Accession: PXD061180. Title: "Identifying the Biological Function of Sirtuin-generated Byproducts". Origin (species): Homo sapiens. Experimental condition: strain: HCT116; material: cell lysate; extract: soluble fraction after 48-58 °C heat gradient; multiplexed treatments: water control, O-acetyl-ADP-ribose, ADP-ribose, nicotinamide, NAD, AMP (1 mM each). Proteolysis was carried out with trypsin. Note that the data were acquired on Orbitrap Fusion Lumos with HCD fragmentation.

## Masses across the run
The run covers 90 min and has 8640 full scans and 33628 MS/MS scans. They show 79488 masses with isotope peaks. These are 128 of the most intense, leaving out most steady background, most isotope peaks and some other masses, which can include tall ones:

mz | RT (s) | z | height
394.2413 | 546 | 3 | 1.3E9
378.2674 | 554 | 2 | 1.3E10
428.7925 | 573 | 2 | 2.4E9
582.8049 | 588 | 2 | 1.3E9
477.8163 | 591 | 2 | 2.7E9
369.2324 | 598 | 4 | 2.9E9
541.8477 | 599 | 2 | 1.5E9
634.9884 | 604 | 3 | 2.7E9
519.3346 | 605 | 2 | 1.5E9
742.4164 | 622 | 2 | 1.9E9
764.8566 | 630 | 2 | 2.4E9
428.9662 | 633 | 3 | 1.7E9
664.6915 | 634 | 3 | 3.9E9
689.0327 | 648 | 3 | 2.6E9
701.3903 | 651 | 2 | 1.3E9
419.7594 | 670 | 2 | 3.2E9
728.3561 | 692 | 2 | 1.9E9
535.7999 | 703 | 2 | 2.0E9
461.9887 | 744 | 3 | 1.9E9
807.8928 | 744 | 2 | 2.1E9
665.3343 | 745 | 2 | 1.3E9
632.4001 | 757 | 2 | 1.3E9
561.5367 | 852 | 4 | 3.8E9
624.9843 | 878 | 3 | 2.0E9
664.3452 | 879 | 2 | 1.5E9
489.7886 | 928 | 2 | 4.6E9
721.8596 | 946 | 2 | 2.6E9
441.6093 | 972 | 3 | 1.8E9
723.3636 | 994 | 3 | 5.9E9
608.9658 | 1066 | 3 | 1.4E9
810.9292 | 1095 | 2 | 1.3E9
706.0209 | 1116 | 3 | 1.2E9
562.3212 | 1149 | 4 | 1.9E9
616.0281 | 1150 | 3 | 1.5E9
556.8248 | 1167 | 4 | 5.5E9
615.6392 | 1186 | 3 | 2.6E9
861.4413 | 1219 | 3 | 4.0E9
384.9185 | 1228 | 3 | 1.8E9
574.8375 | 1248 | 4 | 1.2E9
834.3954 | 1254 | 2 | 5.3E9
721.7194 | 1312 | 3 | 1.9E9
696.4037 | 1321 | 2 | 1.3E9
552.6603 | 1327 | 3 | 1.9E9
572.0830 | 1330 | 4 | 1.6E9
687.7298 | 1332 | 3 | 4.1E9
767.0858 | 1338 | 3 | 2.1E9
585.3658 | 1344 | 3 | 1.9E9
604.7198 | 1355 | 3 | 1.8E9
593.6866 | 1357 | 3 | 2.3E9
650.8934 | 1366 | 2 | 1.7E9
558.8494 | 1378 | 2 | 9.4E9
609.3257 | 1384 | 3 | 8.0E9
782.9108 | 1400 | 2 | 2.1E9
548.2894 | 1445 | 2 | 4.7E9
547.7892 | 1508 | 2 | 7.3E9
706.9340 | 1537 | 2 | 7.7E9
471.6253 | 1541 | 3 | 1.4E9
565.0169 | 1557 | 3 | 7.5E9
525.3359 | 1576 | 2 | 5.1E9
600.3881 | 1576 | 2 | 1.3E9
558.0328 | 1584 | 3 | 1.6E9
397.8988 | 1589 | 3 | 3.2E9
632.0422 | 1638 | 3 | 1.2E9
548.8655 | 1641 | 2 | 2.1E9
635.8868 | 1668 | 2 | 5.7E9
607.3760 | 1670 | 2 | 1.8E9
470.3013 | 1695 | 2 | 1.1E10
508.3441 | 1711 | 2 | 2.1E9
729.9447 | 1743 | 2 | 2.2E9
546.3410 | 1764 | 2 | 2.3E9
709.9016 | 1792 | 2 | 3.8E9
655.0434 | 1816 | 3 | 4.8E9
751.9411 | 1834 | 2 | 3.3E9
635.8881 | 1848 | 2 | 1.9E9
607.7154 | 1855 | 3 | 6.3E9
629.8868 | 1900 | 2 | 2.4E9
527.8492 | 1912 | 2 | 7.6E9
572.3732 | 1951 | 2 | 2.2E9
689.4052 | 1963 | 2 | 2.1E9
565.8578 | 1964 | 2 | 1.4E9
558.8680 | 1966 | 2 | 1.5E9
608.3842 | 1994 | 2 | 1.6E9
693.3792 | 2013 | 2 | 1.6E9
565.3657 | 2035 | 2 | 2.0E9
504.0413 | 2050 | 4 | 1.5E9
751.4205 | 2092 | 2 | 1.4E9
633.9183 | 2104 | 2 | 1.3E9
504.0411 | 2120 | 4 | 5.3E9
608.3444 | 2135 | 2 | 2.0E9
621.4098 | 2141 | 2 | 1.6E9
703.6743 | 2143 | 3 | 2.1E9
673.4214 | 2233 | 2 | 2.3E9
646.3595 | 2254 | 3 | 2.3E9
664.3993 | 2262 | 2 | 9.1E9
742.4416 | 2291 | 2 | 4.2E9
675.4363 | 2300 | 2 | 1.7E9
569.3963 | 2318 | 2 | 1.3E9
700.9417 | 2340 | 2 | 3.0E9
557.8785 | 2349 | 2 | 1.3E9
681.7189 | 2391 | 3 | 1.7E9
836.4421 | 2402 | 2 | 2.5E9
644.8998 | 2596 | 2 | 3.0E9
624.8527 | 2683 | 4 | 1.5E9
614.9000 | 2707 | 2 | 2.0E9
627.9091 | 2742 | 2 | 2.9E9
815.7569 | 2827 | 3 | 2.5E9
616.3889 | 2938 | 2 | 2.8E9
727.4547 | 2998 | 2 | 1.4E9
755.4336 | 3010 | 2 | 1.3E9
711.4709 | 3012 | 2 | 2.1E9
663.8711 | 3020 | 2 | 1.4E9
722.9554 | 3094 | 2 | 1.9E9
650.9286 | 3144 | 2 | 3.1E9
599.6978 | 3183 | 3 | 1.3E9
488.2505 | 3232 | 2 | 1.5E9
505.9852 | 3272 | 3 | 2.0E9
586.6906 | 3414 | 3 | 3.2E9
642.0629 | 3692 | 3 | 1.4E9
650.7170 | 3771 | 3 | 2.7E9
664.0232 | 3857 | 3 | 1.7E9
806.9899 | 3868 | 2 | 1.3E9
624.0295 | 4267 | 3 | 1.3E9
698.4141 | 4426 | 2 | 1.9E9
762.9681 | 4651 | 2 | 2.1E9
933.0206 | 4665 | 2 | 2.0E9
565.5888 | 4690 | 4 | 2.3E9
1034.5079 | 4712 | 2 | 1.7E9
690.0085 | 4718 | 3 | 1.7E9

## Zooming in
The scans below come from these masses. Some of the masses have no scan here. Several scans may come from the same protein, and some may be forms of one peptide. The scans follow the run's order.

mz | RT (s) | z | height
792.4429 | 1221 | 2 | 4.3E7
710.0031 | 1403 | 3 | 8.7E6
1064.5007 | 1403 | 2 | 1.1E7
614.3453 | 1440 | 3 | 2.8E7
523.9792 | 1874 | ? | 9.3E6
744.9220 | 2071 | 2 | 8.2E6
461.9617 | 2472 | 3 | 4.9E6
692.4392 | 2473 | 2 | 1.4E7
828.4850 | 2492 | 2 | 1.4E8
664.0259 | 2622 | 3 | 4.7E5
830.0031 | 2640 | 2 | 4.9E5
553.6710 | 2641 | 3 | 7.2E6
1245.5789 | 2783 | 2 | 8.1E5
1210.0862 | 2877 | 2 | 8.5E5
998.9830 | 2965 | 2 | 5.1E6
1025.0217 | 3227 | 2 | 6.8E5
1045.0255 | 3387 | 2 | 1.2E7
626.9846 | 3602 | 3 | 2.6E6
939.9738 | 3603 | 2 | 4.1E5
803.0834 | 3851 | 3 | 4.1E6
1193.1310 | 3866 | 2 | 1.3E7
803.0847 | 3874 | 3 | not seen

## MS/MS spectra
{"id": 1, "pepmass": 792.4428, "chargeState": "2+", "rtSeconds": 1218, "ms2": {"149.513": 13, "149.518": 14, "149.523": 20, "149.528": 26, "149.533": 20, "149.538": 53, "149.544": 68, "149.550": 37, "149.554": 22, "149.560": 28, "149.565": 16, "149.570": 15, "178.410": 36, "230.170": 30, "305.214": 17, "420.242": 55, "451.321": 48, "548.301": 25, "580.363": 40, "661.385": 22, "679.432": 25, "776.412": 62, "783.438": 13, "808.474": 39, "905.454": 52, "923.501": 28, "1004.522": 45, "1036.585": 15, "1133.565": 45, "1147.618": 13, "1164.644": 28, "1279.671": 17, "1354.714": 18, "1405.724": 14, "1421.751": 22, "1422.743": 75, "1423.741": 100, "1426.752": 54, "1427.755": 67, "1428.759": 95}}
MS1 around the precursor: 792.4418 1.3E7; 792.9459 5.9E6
Assignment: [TMTpro]-DQLDEVEK[TMTpro] (confidence 0.99)
From: Intersectin-1 (ITSN1, Q15811)
Assigned peaks: 305.214 -> intact tag | 420.242 -> b1 | 451.321 -> y1 | 548.301 -> b2 | 580.363 -> y2 | 661.385 -> b3 | 679.432 -> y3 | 776.412 -> b4 | 783.438 -> precursor-H2O 2+ | 808.474 -> y4 | 905.454 -> b5 | 923.501 -> y5 | 1004.522 -> b6 | 1036.585 -> y6 | 1133.565 -> b7 | 1147.618 -> y7-NH3 | 1164.644 -> y7

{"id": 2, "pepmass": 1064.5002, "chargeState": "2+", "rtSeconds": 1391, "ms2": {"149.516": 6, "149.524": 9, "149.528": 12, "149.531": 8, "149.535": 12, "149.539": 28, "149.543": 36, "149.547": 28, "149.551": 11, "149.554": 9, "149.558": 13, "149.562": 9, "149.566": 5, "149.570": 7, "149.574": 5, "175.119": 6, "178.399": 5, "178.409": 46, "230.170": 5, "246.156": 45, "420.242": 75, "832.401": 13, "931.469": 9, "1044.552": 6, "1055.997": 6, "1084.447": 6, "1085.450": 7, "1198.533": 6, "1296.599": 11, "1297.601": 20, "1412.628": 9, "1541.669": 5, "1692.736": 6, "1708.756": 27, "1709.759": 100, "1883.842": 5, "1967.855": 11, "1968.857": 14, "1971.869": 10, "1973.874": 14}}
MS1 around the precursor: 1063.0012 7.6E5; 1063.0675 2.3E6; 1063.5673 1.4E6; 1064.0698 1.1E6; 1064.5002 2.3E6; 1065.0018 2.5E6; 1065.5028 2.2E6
Assignment: [TMTpro]-DPAEDVINTQC[Carbamidomethyl]GYDAR (confidence 0.90)
From: Tetraspanin-5 (TSPAN5, P62079)
Assigned peaks: 175.119 -> y1 | 246.156 -> y2 | 420.242 -> b1 | 832.401 -> b5 | 931.469 -> b6 | 1044.552 -> b7 | 1084.447 -> y9 | 1085.450 -> y9 isotope | 1296.599 -> y11 | 1708.756 -> y15

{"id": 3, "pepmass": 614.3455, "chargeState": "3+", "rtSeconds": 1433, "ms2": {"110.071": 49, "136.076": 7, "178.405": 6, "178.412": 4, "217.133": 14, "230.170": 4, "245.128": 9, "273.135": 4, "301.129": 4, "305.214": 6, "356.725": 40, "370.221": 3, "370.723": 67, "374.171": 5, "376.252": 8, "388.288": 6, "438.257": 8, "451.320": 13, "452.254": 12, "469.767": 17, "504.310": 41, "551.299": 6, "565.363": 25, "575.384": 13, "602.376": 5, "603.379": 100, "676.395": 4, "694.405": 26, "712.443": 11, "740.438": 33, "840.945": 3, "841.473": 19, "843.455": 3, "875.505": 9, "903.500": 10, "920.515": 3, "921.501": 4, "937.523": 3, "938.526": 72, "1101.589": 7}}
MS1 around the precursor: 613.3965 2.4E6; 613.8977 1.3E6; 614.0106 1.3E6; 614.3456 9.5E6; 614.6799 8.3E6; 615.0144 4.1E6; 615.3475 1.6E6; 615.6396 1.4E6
Assignment: [TMTpro]-AQVHYPFENK[TMTpro] (confidence 0.99)
From: Isoleucine--tRNA ligase, cytoplasmic (IARS1, P41252)
Assigned peaks: 110.071 -> imm H | 136.076 -> imm Y | 217.133 -> int(PF-CO) | 245.128 -> int(PF) | 273.135 -> int(HY-CO) | 301.129 -> int(HY) | 305.214 -> intact tag | 370.723 -> b4 2+ | 374.171 -> int(PFE) | 376.252 -> b1 | 451.320 -> y1 | 452.254 -> b5 2+ | 469.767 -> y5 2+ | 504.310 -> b2 | 551.299 -> y6 2+ | 565.363 -> y2 | 575.384 -> a3 | 603.379 -> b3 | 676.395 -> y3-H2O | 694.405 -> y3 | 712.443 -> a4 | 740.438 -> b4 | 841.473 -> y4 | 875.505 -> a5 | 903.500 -> b5 | 920.515 -> y5-H2O | 921.501 -> y5-NH3 | 938.526 -> y5 | 1101.589 -> y6

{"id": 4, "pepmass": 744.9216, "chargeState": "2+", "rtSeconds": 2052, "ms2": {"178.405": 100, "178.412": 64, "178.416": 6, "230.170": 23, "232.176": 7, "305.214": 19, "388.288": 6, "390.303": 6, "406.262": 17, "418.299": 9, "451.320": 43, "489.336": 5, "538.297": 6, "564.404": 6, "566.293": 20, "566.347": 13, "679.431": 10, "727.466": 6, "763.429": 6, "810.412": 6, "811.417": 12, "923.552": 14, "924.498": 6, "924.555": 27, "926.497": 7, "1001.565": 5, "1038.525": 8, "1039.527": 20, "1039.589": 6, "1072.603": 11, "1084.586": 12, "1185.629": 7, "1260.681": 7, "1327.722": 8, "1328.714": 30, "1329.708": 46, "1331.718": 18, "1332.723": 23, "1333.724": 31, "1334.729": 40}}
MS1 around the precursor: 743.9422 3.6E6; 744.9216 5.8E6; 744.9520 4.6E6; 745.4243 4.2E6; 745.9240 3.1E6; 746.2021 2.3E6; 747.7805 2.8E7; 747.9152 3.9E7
Assignment: [TMTpro]-TC[Carbamidomethyl]PFLDK[TMTpro] (confidence 0.98)
From: Rab-3A-interacting protein (RAB3IP, Q96QF0)
Assigned peaks: 305.214 -> intact tag | 406.262 -> b1 | 451.320 -> y1 | 538.297 -> a2 | 566.293 -> b2 | 566.347 -> y2 | 679.431 -> y3 | 810.412 -> b4 | 923.552 -> y5 | 1038.525 -> b6

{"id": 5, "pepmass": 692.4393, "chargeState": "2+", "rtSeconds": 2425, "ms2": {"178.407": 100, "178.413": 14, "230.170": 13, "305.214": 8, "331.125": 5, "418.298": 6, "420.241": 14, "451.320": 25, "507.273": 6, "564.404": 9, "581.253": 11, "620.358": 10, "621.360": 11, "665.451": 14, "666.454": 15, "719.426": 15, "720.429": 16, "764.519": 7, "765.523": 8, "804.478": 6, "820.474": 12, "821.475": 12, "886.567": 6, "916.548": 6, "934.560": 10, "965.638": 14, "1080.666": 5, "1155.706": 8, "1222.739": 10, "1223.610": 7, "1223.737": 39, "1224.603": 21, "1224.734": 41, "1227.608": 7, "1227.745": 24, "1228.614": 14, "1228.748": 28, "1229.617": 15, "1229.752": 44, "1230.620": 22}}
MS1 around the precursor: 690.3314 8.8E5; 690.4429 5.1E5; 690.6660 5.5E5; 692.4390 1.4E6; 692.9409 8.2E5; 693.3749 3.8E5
Assignment: [TMTpro]-DSLVTLK[TMTpro] (confidence 0.99)
From: Intersectin-1 (ITSN1, Q15811)
Assigned peaks: 305.214 -> intact tag | 420.241 -> b1 | 451.320 -> y1 | 507.273 -> b2 | 564.404 -> y2 | 620.358 -> b3 | 665.451 -> y3 | 719.426 -> b4 | 764.519 -> y4 | 820.474 -> b5 | 821.475 -> b5 isotope

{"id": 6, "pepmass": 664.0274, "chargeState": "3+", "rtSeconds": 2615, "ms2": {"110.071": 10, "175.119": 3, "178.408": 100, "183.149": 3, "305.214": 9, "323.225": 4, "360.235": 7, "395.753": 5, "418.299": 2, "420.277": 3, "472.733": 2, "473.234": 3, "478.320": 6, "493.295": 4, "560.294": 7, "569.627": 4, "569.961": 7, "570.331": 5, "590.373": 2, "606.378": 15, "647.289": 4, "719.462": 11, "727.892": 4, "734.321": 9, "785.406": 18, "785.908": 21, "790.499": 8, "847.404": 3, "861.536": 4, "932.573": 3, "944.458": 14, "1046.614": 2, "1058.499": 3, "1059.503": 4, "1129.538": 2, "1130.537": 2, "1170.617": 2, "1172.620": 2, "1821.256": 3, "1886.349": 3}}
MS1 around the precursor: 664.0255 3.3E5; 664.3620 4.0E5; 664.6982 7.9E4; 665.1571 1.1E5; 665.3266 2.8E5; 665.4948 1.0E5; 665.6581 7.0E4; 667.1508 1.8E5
Assignment: [TMTpro]-TSILAAANPISGHYDR (confidence 0.99)
From: DNA replication licensing factor MCM6 (MCM6, Q14566)
Assigned peaks: 110.071 -> imm H | 175.119 -> y1 | 305.214 -> intact tag | 472.733 -> y8 2+ | 493.295 -> b2 | 606.378 -> b3 | 647.289 -> y5 | 719.462 -> b4 | 734.321 -> y6 | 790.499 -> b5 | 847.404 -> y7 | 861.536 -> b6 | 932.573 -> b7 | 944.458 -> y8 | 1046.614 -> b8 | 1058.499 -> y9 | 1059.503 -> y9 isotope | 1129.538 -> y10 | 1130.537 -> y10 isotope

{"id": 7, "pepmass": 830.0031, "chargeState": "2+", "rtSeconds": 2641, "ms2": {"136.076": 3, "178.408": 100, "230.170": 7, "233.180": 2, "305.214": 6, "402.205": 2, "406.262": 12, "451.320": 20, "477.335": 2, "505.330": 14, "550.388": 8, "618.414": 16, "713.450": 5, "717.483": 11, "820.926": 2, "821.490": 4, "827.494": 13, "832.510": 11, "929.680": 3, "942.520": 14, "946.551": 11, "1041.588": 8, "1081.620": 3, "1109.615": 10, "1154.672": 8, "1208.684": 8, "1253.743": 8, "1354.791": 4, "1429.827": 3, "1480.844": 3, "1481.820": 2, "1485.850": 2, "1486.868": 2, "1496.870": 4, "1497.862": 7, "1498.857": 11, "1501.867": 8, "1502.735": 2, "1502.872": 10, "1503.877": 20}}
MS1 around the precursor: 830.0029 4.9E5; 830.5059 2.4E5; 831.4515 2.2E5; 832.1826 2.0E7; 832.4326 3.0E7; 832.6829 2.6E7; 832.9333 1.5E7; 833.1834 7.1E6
Assignment: [TMTpro]-TVLVDNYVK[TMTpro] (confidence 0.99)
From: Isoleucine--tRNA ligase, cytoplasmic (IARS1, P41252)
Assigned peaks: 136.076 -> imm Y | 305.214 -> intact tag | 406.262 -> b1 | 451.320 -> y1 | 477.335 -> a2 | 505.330 -> b2 | 550.388 -> y2 | 618.414 -> b3 | 713.450 -> y3 | 717.483 -> b4 | 821.490 -> precursor-NH3 2+ | 827.494 -> y4 | 832.510 -> b5 | 942.520 -> y5 | 946.551 -> b6 | 1041.588 -> y6 | 1081.620 -> a7 | 1109.615 -> b7 | 1154.672 -> y7 | 1208.684 -> b8 | 1253.743 -> y8

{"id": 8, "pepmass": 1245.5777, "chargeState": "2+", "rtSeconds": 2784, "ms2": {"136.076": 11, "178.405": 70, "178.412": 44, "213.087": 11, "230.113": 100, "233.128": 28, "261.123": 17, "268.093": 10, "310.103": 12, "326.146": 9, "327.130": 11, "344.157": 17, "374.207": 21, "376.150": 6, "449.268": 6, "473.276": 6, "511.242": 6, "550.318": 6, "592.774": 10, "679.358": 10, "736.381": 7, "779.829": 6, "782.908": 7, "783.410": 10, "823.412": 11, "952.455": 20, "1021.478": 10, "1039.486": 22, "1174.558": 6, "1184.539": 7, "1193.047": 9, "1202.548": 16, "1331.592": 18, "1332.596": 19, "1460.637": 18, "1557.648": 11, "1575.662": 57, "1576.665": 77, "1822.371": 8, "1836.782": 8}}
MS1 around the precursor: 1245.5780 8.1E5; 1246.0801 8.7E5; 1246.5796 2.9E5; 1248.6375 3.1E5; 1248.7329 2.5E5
Assignment: [TMTpro]-GSTEGSESYEEDPYLVVNPN (confidence 0.99)
From: DNA replication licensing factor MCM6 (MCM6, Q14566)
Assigned peaks: 136.076 -> imm Y | 213.087 -> y2-NH3 | 230.113 -> y2 | 233.128 -> int(PY-CO) | 261.123 -> int(PY) | 326.146 -> y3-H2O | 327.130 -> y3-NH3 | 344.157 -> y3 | 374.207 -> int(PYL) | 376.150 -> int(DPY) | 449.268 -> b2 | 473.276 -> int(PYLV) | 550.318 -> b3 | 679.358 -> b4 | 736.381 -> b5 | 823.412 -> b6 | 952.455 -> b7 | 1021.478 -> b8-H2O | 1039.486 -> b8 | 1174.558 -> a9 | 1184.539 -> b9-H2O | 1202.548 -> b9 | 1331.592 -> b10 | 1332.596 -> b10 isotope | 1460.637 -> b11 | 1557.648 -> b12-H2O | 1575.662 -> b12 | 1576.665 -> b12 isotope

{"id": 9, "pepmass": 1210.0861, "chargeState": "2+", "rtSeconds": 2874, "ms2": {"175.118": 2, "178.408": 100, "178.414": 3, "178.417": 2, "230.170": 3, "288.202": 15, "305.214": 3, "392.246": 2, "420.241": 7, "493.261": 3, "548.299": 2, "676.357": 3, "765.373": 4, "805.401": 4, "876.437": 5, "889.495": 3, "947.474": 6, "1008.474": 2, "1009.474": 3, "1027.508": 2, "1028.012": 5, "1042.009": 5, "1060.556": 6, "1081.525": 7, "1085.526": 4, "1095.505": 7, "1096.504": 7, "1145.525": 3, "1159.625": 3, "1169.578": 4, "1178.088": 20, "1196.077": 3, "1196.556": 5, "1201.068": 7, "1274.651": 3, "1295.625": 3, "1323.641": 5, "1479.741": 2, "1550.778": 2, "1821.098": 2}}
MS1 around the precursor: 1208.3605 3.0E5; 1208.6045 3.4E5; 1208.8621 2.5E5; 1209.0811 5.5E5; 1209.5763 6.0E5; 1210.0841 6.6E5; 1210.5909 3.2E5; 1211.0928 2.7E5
Assignment: none found

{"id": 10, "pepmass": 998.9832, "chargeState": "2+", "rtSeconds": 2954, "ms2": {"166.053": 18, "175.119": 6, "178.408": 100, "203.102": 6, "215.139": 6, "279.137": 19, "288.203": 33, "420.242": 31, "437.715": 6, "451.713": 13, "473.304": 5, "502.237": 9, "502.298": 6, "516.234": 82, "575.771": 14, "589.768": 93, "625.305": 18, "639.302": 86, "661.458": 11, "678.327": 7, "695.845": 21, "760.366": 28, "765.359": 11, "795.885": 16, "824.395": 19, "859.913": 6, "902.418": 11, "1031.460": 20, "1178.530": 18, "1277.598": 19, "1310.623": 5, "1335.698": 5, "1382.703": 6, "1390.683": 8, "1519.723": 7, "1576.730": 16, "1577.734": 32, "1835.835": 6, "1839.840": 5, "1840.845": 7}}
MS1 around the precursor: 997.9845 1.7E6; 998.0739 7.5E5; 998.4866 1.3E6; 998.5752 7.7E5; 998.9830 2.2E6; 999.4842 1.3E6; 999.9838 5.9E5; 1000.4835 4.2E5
Assignment: [TMTpro]-DEESHEFVIEAGALM[Oxidation] (confidence 0.99)
From: DNA replication licensing factor MCM6 (MCM6, Q14566)
Assigned peaks: 166.053 -> y1 | 215.139 -> y2-CH4SO | 279.137 -> y2 | 420.242 -> b1 | 589.768 -> b7 2+ | 639.302 -> b8 2+ | 678.327 -> b3 | 695.845 -> b9 2+ | 760.366 -> b10 2+ | 765.359 -> b4 | 795.885 -> b11 2+ | 824.395 -> b12 2+ | 859.913 -> b13 2+ | 902.418 -> b5 | 1031.460 -> b6 | 1178.530 -> b7 | 1277.598 -> b8 | 1390.683 -> b9 | 1519.723 -> b10

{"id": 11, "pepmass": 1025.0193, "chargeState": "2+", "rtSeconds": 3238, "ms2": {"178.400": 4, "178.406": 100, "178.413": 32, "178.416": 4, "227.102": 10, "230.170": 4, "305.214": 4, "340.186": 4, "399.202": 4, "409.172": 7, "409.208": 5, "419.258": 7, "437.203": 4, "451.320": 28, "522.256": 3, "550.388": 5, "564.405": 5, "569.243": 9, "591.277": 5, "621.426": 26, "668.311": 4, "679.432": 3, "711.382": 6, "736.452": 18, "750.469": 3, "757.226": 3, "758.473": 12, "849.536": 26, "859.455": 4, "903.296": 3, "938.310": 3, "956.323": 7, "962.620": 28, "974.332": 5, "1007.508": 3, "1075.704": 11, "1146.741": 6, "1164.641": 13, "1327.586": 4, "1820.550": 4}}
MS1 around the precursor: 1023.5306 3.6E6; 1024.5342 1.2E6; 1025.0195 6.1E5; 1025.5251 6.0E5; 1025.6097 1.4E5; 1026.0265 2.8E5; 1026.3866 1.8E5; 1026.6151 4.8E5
Assignment: EDDEGGGDQAIILDGIK[TMTpro] (confidence 0.99)
From: Exosome complex component RRP45 (EXOSC9, Q06265)
Assigned peaks: 305.214 -> intact tag | 451.320 -> y1 | 564.405 -> y2 | 621.426 -> y3 | 736.452 -> y4 | 757.226 -> b8-H2O | 849.536 -> y5 | 903.296 -> b9 | 956.323 -> b10-H2O | 962.620 -> y6 | 974.332 -> b10 | 1075.704 -> y7 | 1146.741 -> y8

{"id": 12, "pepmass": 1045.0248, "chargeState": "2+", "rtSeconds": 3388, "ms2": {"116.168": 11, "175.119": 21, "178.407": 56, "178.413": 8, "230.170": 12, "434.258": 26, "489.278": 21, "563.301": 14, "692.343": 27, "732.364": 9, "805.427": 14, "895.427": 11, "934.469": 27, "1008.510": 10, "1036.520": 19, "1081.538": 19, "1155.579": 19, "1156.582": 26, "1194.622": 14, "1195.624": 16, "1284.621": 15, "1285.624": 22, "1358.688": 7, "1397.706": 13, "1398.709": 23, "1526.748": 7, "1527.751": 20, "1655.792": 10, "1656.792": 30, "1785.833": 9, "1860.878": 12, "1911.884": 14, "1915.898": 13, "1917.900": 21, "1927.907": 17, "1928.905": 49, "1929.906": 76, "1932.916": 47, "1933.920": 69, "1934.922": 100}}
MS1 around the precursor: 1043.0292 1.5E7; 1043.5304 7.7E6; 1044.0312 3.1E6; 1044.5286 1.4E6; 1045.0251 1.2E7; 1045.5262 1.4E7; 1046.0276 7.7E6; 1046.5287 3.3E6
Assignment: [TMTpro]-EEEIEFLYNENTVR (confidence 0.99)
From: Isoleucine--tRNA ligase, cytoplasmic (IARS1, P41252)
Assigned peaks: 175.119 -> y1 | 434.258 -> b1 | 489.278 -> y4 | 563.301 -> b2 | 692.343 -> b3 | 732.364 -> y6 | 805.427 -> b4 | 895.427 -> y7 | 934.469 -> b5 | 1008.510 -> y8 | 1036.520 -> precursor-NH3 2+ | 1081.538 -> b6 | 1155.579 -> y9 | 1156.582 -> y9 isotope | 1194.622 -> b7 | 1195.624 -> b7 isotope | 1284.621 -> y10 | 1285.624 -> y10 isotope | 1397.706 -> y11 | 1526.748 -> y12 | 1655.792 -> y13

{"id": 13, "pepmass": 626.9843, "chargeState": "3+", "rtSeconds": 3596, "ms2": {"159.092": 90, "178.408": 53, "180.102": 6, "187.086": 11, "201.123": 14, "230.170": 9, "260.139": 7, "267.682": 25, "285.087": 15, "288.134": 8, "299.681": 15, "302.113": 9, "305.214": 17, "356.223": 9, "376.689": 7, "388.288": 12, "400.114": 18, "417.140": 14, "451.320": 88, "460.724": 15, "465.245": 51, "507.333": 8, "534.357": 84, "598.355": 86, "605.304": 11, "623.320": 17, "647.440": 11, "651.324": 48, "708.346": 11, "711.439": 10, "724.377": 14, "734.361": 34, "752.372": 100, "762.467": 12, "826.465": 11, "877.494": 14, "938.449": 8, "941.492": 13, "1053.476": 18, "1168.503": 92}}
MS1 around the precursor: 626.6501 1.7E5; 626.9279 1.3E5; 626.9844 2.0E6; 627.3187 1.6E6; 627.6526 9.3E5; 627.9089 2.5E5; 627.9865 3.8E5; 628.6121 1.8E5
Assignment: [TMTpro]-C[Carbamidomethyl]WTWDDIM[Oxidation]K[TMTpro] (confidence 0.99)
From: N(6)-adenosine-methyltransferase non-catalytic subunit METTL14 (METTL14, Q9HCE5)
Assigned peaks: 159.092 -> imm W | 260.139 -> int(WT-CO) | 267.682 -> y2-CH4SO 2+ | 288.134 -> int(WT) | 299.681 -> y2 2+ | 302.113 -> int(WD) | 305.214 -> intact tag | 356.223 -> y3 2+ | 417.140 -> int(WDD) | 451.320 -> y1 | 465.245 -> b1 | 534.357 -> y2-CH4SO | 598.355 -> y2 | 647.440 -> y3-CH4SO | 651.324 -> b2 | 711.439 -> y3 | 724.377 -> a3 | 734.361 -> b3-H2O | 752.372 -> b3 | 762.467 -> y4-CH4SO | 826.465 -> y4 | 877.494 -> y5-CH4SO | 938.449 -> b4 | 941.492 -> y5 | 1053.476 -> b5 | 1168.503 -> b6

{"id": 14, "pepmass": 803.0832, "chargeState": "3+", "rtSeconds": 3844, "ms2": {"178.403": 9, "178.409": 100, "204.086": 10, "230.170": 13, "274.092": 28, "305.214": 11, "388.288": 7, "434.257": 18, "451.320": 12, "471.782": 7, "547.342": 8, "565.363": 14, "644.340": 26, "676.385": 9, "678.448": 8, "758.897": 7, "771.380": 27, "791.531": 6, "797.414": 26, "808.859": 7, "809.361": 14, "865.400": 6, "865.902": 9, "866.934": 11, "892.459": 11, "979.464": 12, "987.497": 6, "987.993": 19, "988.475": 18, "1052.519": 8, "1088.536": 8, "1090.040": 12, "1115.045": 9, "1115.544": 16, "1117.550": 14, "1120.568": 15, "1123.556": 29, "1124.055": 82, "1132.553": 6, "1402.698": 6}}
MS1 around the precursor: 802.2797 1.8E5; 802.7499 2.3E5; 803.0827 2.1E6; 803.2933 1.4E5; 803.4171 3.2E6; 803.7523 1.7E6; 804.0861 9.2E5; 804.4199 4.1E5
Assignment: [TMTpro]-EIESEIDSEEELINK[TMTpro] with a sodium ion in place of a proton (+21.982 Da); the site is not settled (confidence 0.90)
From: DNA replication licensing factor MCM6 (MCM6, Q14566)
Assigned peaks: 305.214 -> intact tag | 434.257 -> b1 | 451.320 -> y1 | 471.782 -> y5 2+ | 547.342 -> b2 | 565.363 -> y2 | 644.340 -> y8 2+ | 676.385 -> b3 | 678.448 -> y3 | 791.531 -> y4 | 797.414 -> precursor-NH3 3+ | 892.459 -> b5 | 987.497 -> y14 2+ | 1120.568 -> b7 | 1402.698 -> y9

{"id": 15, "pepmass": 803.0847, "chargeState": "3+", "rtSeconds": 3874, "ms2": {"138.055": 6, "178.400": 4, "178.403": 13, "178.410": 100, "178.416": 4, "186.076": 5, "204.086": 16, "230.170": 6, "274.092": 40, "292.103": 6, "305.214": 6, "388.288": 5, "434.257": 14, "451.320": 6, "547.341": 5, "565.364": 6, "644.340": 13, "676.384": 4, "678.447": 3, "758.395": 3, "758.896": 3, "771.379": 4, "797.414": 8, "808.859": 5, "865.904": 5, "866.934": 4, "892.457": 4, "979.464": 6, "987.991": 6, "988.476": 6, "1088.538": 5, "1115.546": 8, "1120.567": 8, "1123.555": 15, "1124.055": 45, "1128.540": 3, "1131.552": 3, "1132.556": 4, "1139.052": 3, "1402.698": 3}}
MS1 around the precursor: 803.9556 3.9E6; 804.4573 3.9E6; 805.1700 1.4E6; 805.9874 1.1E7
The same precursor as scan 14 and at about the same time. A modification may sit on another residue here, which would move the fragments between the two sites. Recurring here: scan 14's b3, b5, b7, y1, y2, y3, y8 2+ and y9.
Assignment: [TMTpro]-EIESEIDSEEELINK[TMTpro] plus a sodium ion in place of a proton (+21.982 Da), site not determined (confidence 0.90)
From: DNA replication licensing factor MCM6 (MCM6, Q14566)
Assigned peaks: 305.214 -> intact tag | 434.257 -> b1 | 451.320 -> y1 | 547.341 -> b2 | 565.364 -> y2 | 644.340 -> y8 2+ | 676.384 -> b3 | 678.447 -> y3 | 758.395 -> y10 2+ | 758.896 -> y10 2+ isotope | 797.414 -> precursor-NH3 3+ | 892.457 -> b5 | 1120.567 -> b7 | 1402.698 -> y9

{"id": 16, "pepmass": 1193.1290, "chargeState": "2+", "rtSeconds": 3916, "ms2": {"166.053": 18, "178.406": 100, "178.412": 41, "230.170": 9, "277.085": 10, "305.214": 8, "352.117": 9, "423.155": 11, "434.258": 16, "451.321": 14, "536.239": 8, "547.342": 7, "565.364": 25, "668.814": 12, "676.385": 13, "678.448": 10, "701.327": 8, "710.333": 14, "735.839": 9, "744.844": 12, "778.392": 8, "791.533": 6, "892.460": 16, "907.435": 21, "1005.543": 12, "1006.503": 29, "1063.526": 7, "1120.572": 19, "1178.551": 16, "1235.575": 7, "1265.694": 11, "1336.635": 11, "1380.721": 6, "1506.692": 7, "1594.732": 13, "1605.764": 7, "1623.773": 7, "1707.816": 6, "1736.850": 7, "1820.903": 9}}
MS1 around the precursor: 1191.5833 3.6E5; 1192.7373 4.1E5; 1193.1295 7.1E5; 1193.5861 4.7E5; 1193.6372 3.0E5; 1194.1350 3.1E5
Against scan 14, the neutral mass is about 21.98 Da lighter. The peaks in common include that scan's b2, b3, b5, b7, y1, y2, y3 and y4. Shifted by that mass: scan 14's y9 to 1380.721.
Assignment: [TMTpro]-EIESEIDSEEELINK[TMTpro] (confidence 0.99)
From: DNA replication licensing factor MCM6 (MCM6, Q14566)
Assigned peaks: 305.214 -> intact tag | 434.258 -> b1 | 451.321 -> y1 | 547.342 -> b2 | 565.364 -> y2 | 676.385 -> b3 | 678.448 -> y3 | 791.533 -> y4 | 892.460 -> b5 | 1005.543 -> b6 | 1120.572 -> b7 | 1265.694 -> y8 | 1336.635 -> b9 | 1380.721 -> y9 | 1594.732 -> b11 | 1707.816 -> b12 | 1820.903 -> b13

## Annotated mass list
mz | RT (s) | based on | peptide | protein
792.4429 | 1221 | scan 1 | [TMTpro]-DQLDEVEK[TMTpro] | ITSN1
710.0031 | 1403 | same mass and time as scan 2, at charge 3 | [TMTpro]-DPAEDVINTQC[Carbamidomethyl]GYDAR | TSPAN5
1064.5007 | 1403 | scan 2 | [TMTpro]-DPAEDVINTQC[Carbamidomethyl]GYDAR | TSPAN5
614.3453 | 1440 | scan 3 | [TMTpro]-AQVHYPFENK[TMTpro] | IARS1
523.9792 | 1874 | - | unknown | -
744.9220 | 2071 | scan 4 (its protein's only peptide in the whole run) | [TMTpro]-TC[Carbamidomethyl]PFLDK[TMTpro] | RAB3IP (rests on one peptide)
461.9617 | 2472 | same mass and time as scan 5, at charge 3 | [TMTpro]-DSLVTLK[TMTpro] | ITSN1
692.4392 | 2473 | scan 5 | [TMTpro]-DSLVTLK[TMTpro] | ITSN1
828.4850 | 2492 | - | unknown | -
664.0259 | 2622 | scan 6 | [TMTpro]-TSILAAANPISGHYDR | MCM6
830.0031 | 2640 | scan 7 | [TMTpro]-TVLVDNYVK[TMTpro] | IARS1
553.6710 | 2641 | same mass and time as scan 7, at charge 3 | [TMTpro]-TVLVDNYVK[TMTpro] | IARS1
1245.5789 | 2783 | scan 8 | [TMTpro]-GSTEGSESYEEDPYLVVNPN | MCM6
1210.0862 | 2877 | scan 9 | unknown | -
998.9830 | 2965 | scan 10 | [TMTpro]-DEESHEFVIEAGALM[Oxidation] | MCM6
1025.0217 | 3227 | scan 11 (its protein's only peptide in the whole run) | EDDEGGGDQAIILDGIK[TMTpro] | EXOSC9 (rests on one peptide)
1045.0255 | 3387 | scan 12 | [TMTpro]-EEEIEFLYNENTVR | IARS1
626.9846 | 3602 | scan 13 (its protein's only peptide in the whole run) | [TMTpro]-C[Carbamidomethyl]WTWDDIM[Oxidation]K[TMTpro] | METTL14 (rests on one peptide)
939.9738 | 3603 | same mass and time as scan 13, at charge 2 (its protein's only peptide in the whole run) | [TMTpro]-C[Carbamidomethyl]WTWDDIM[Oxidation]K[TMTpro] | METTL14 (rests on one peptide)
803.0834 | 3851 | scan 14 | [TMTpro]-EIESEIDSEEELINK[TMTpro] and a sodium ion in place of a proton (+21.982 Da), position not fixed by the fragments | MCM6
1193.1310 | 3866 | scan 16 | [TMTpro]-EIESEIDSEEELINK[TMTpro] | MCM6
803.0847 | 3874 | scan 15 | [TMTpro]-EIESEIDSEEELINK[TMTpro] with a sodium ion in place of a proton (+21.982 Da); the site is not settled | MCM6

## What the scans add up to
- Scans 1 and 5: 2 peptides of Intersectin-1 (ITSN1, Q15811). These scans cover residues 563-569 and 584-591 of its 1721 residues.
- Scans 3, 7 and 12: 3 peptides of Isoleucine--tRNA ligase, cytoplasmic (IARS1, P41252). These scans cover residues 306-314, 536-545 and 673-686 of its 1262 residues.
- Scans 6, 8, 10, 14, 15 and 16: 4 peptides of DNA replication licensing factor MCM6 (MCM6, Q14566). These scans cover residues 436-450, 497-512, 755-769 and 797-816 of its 821 residues.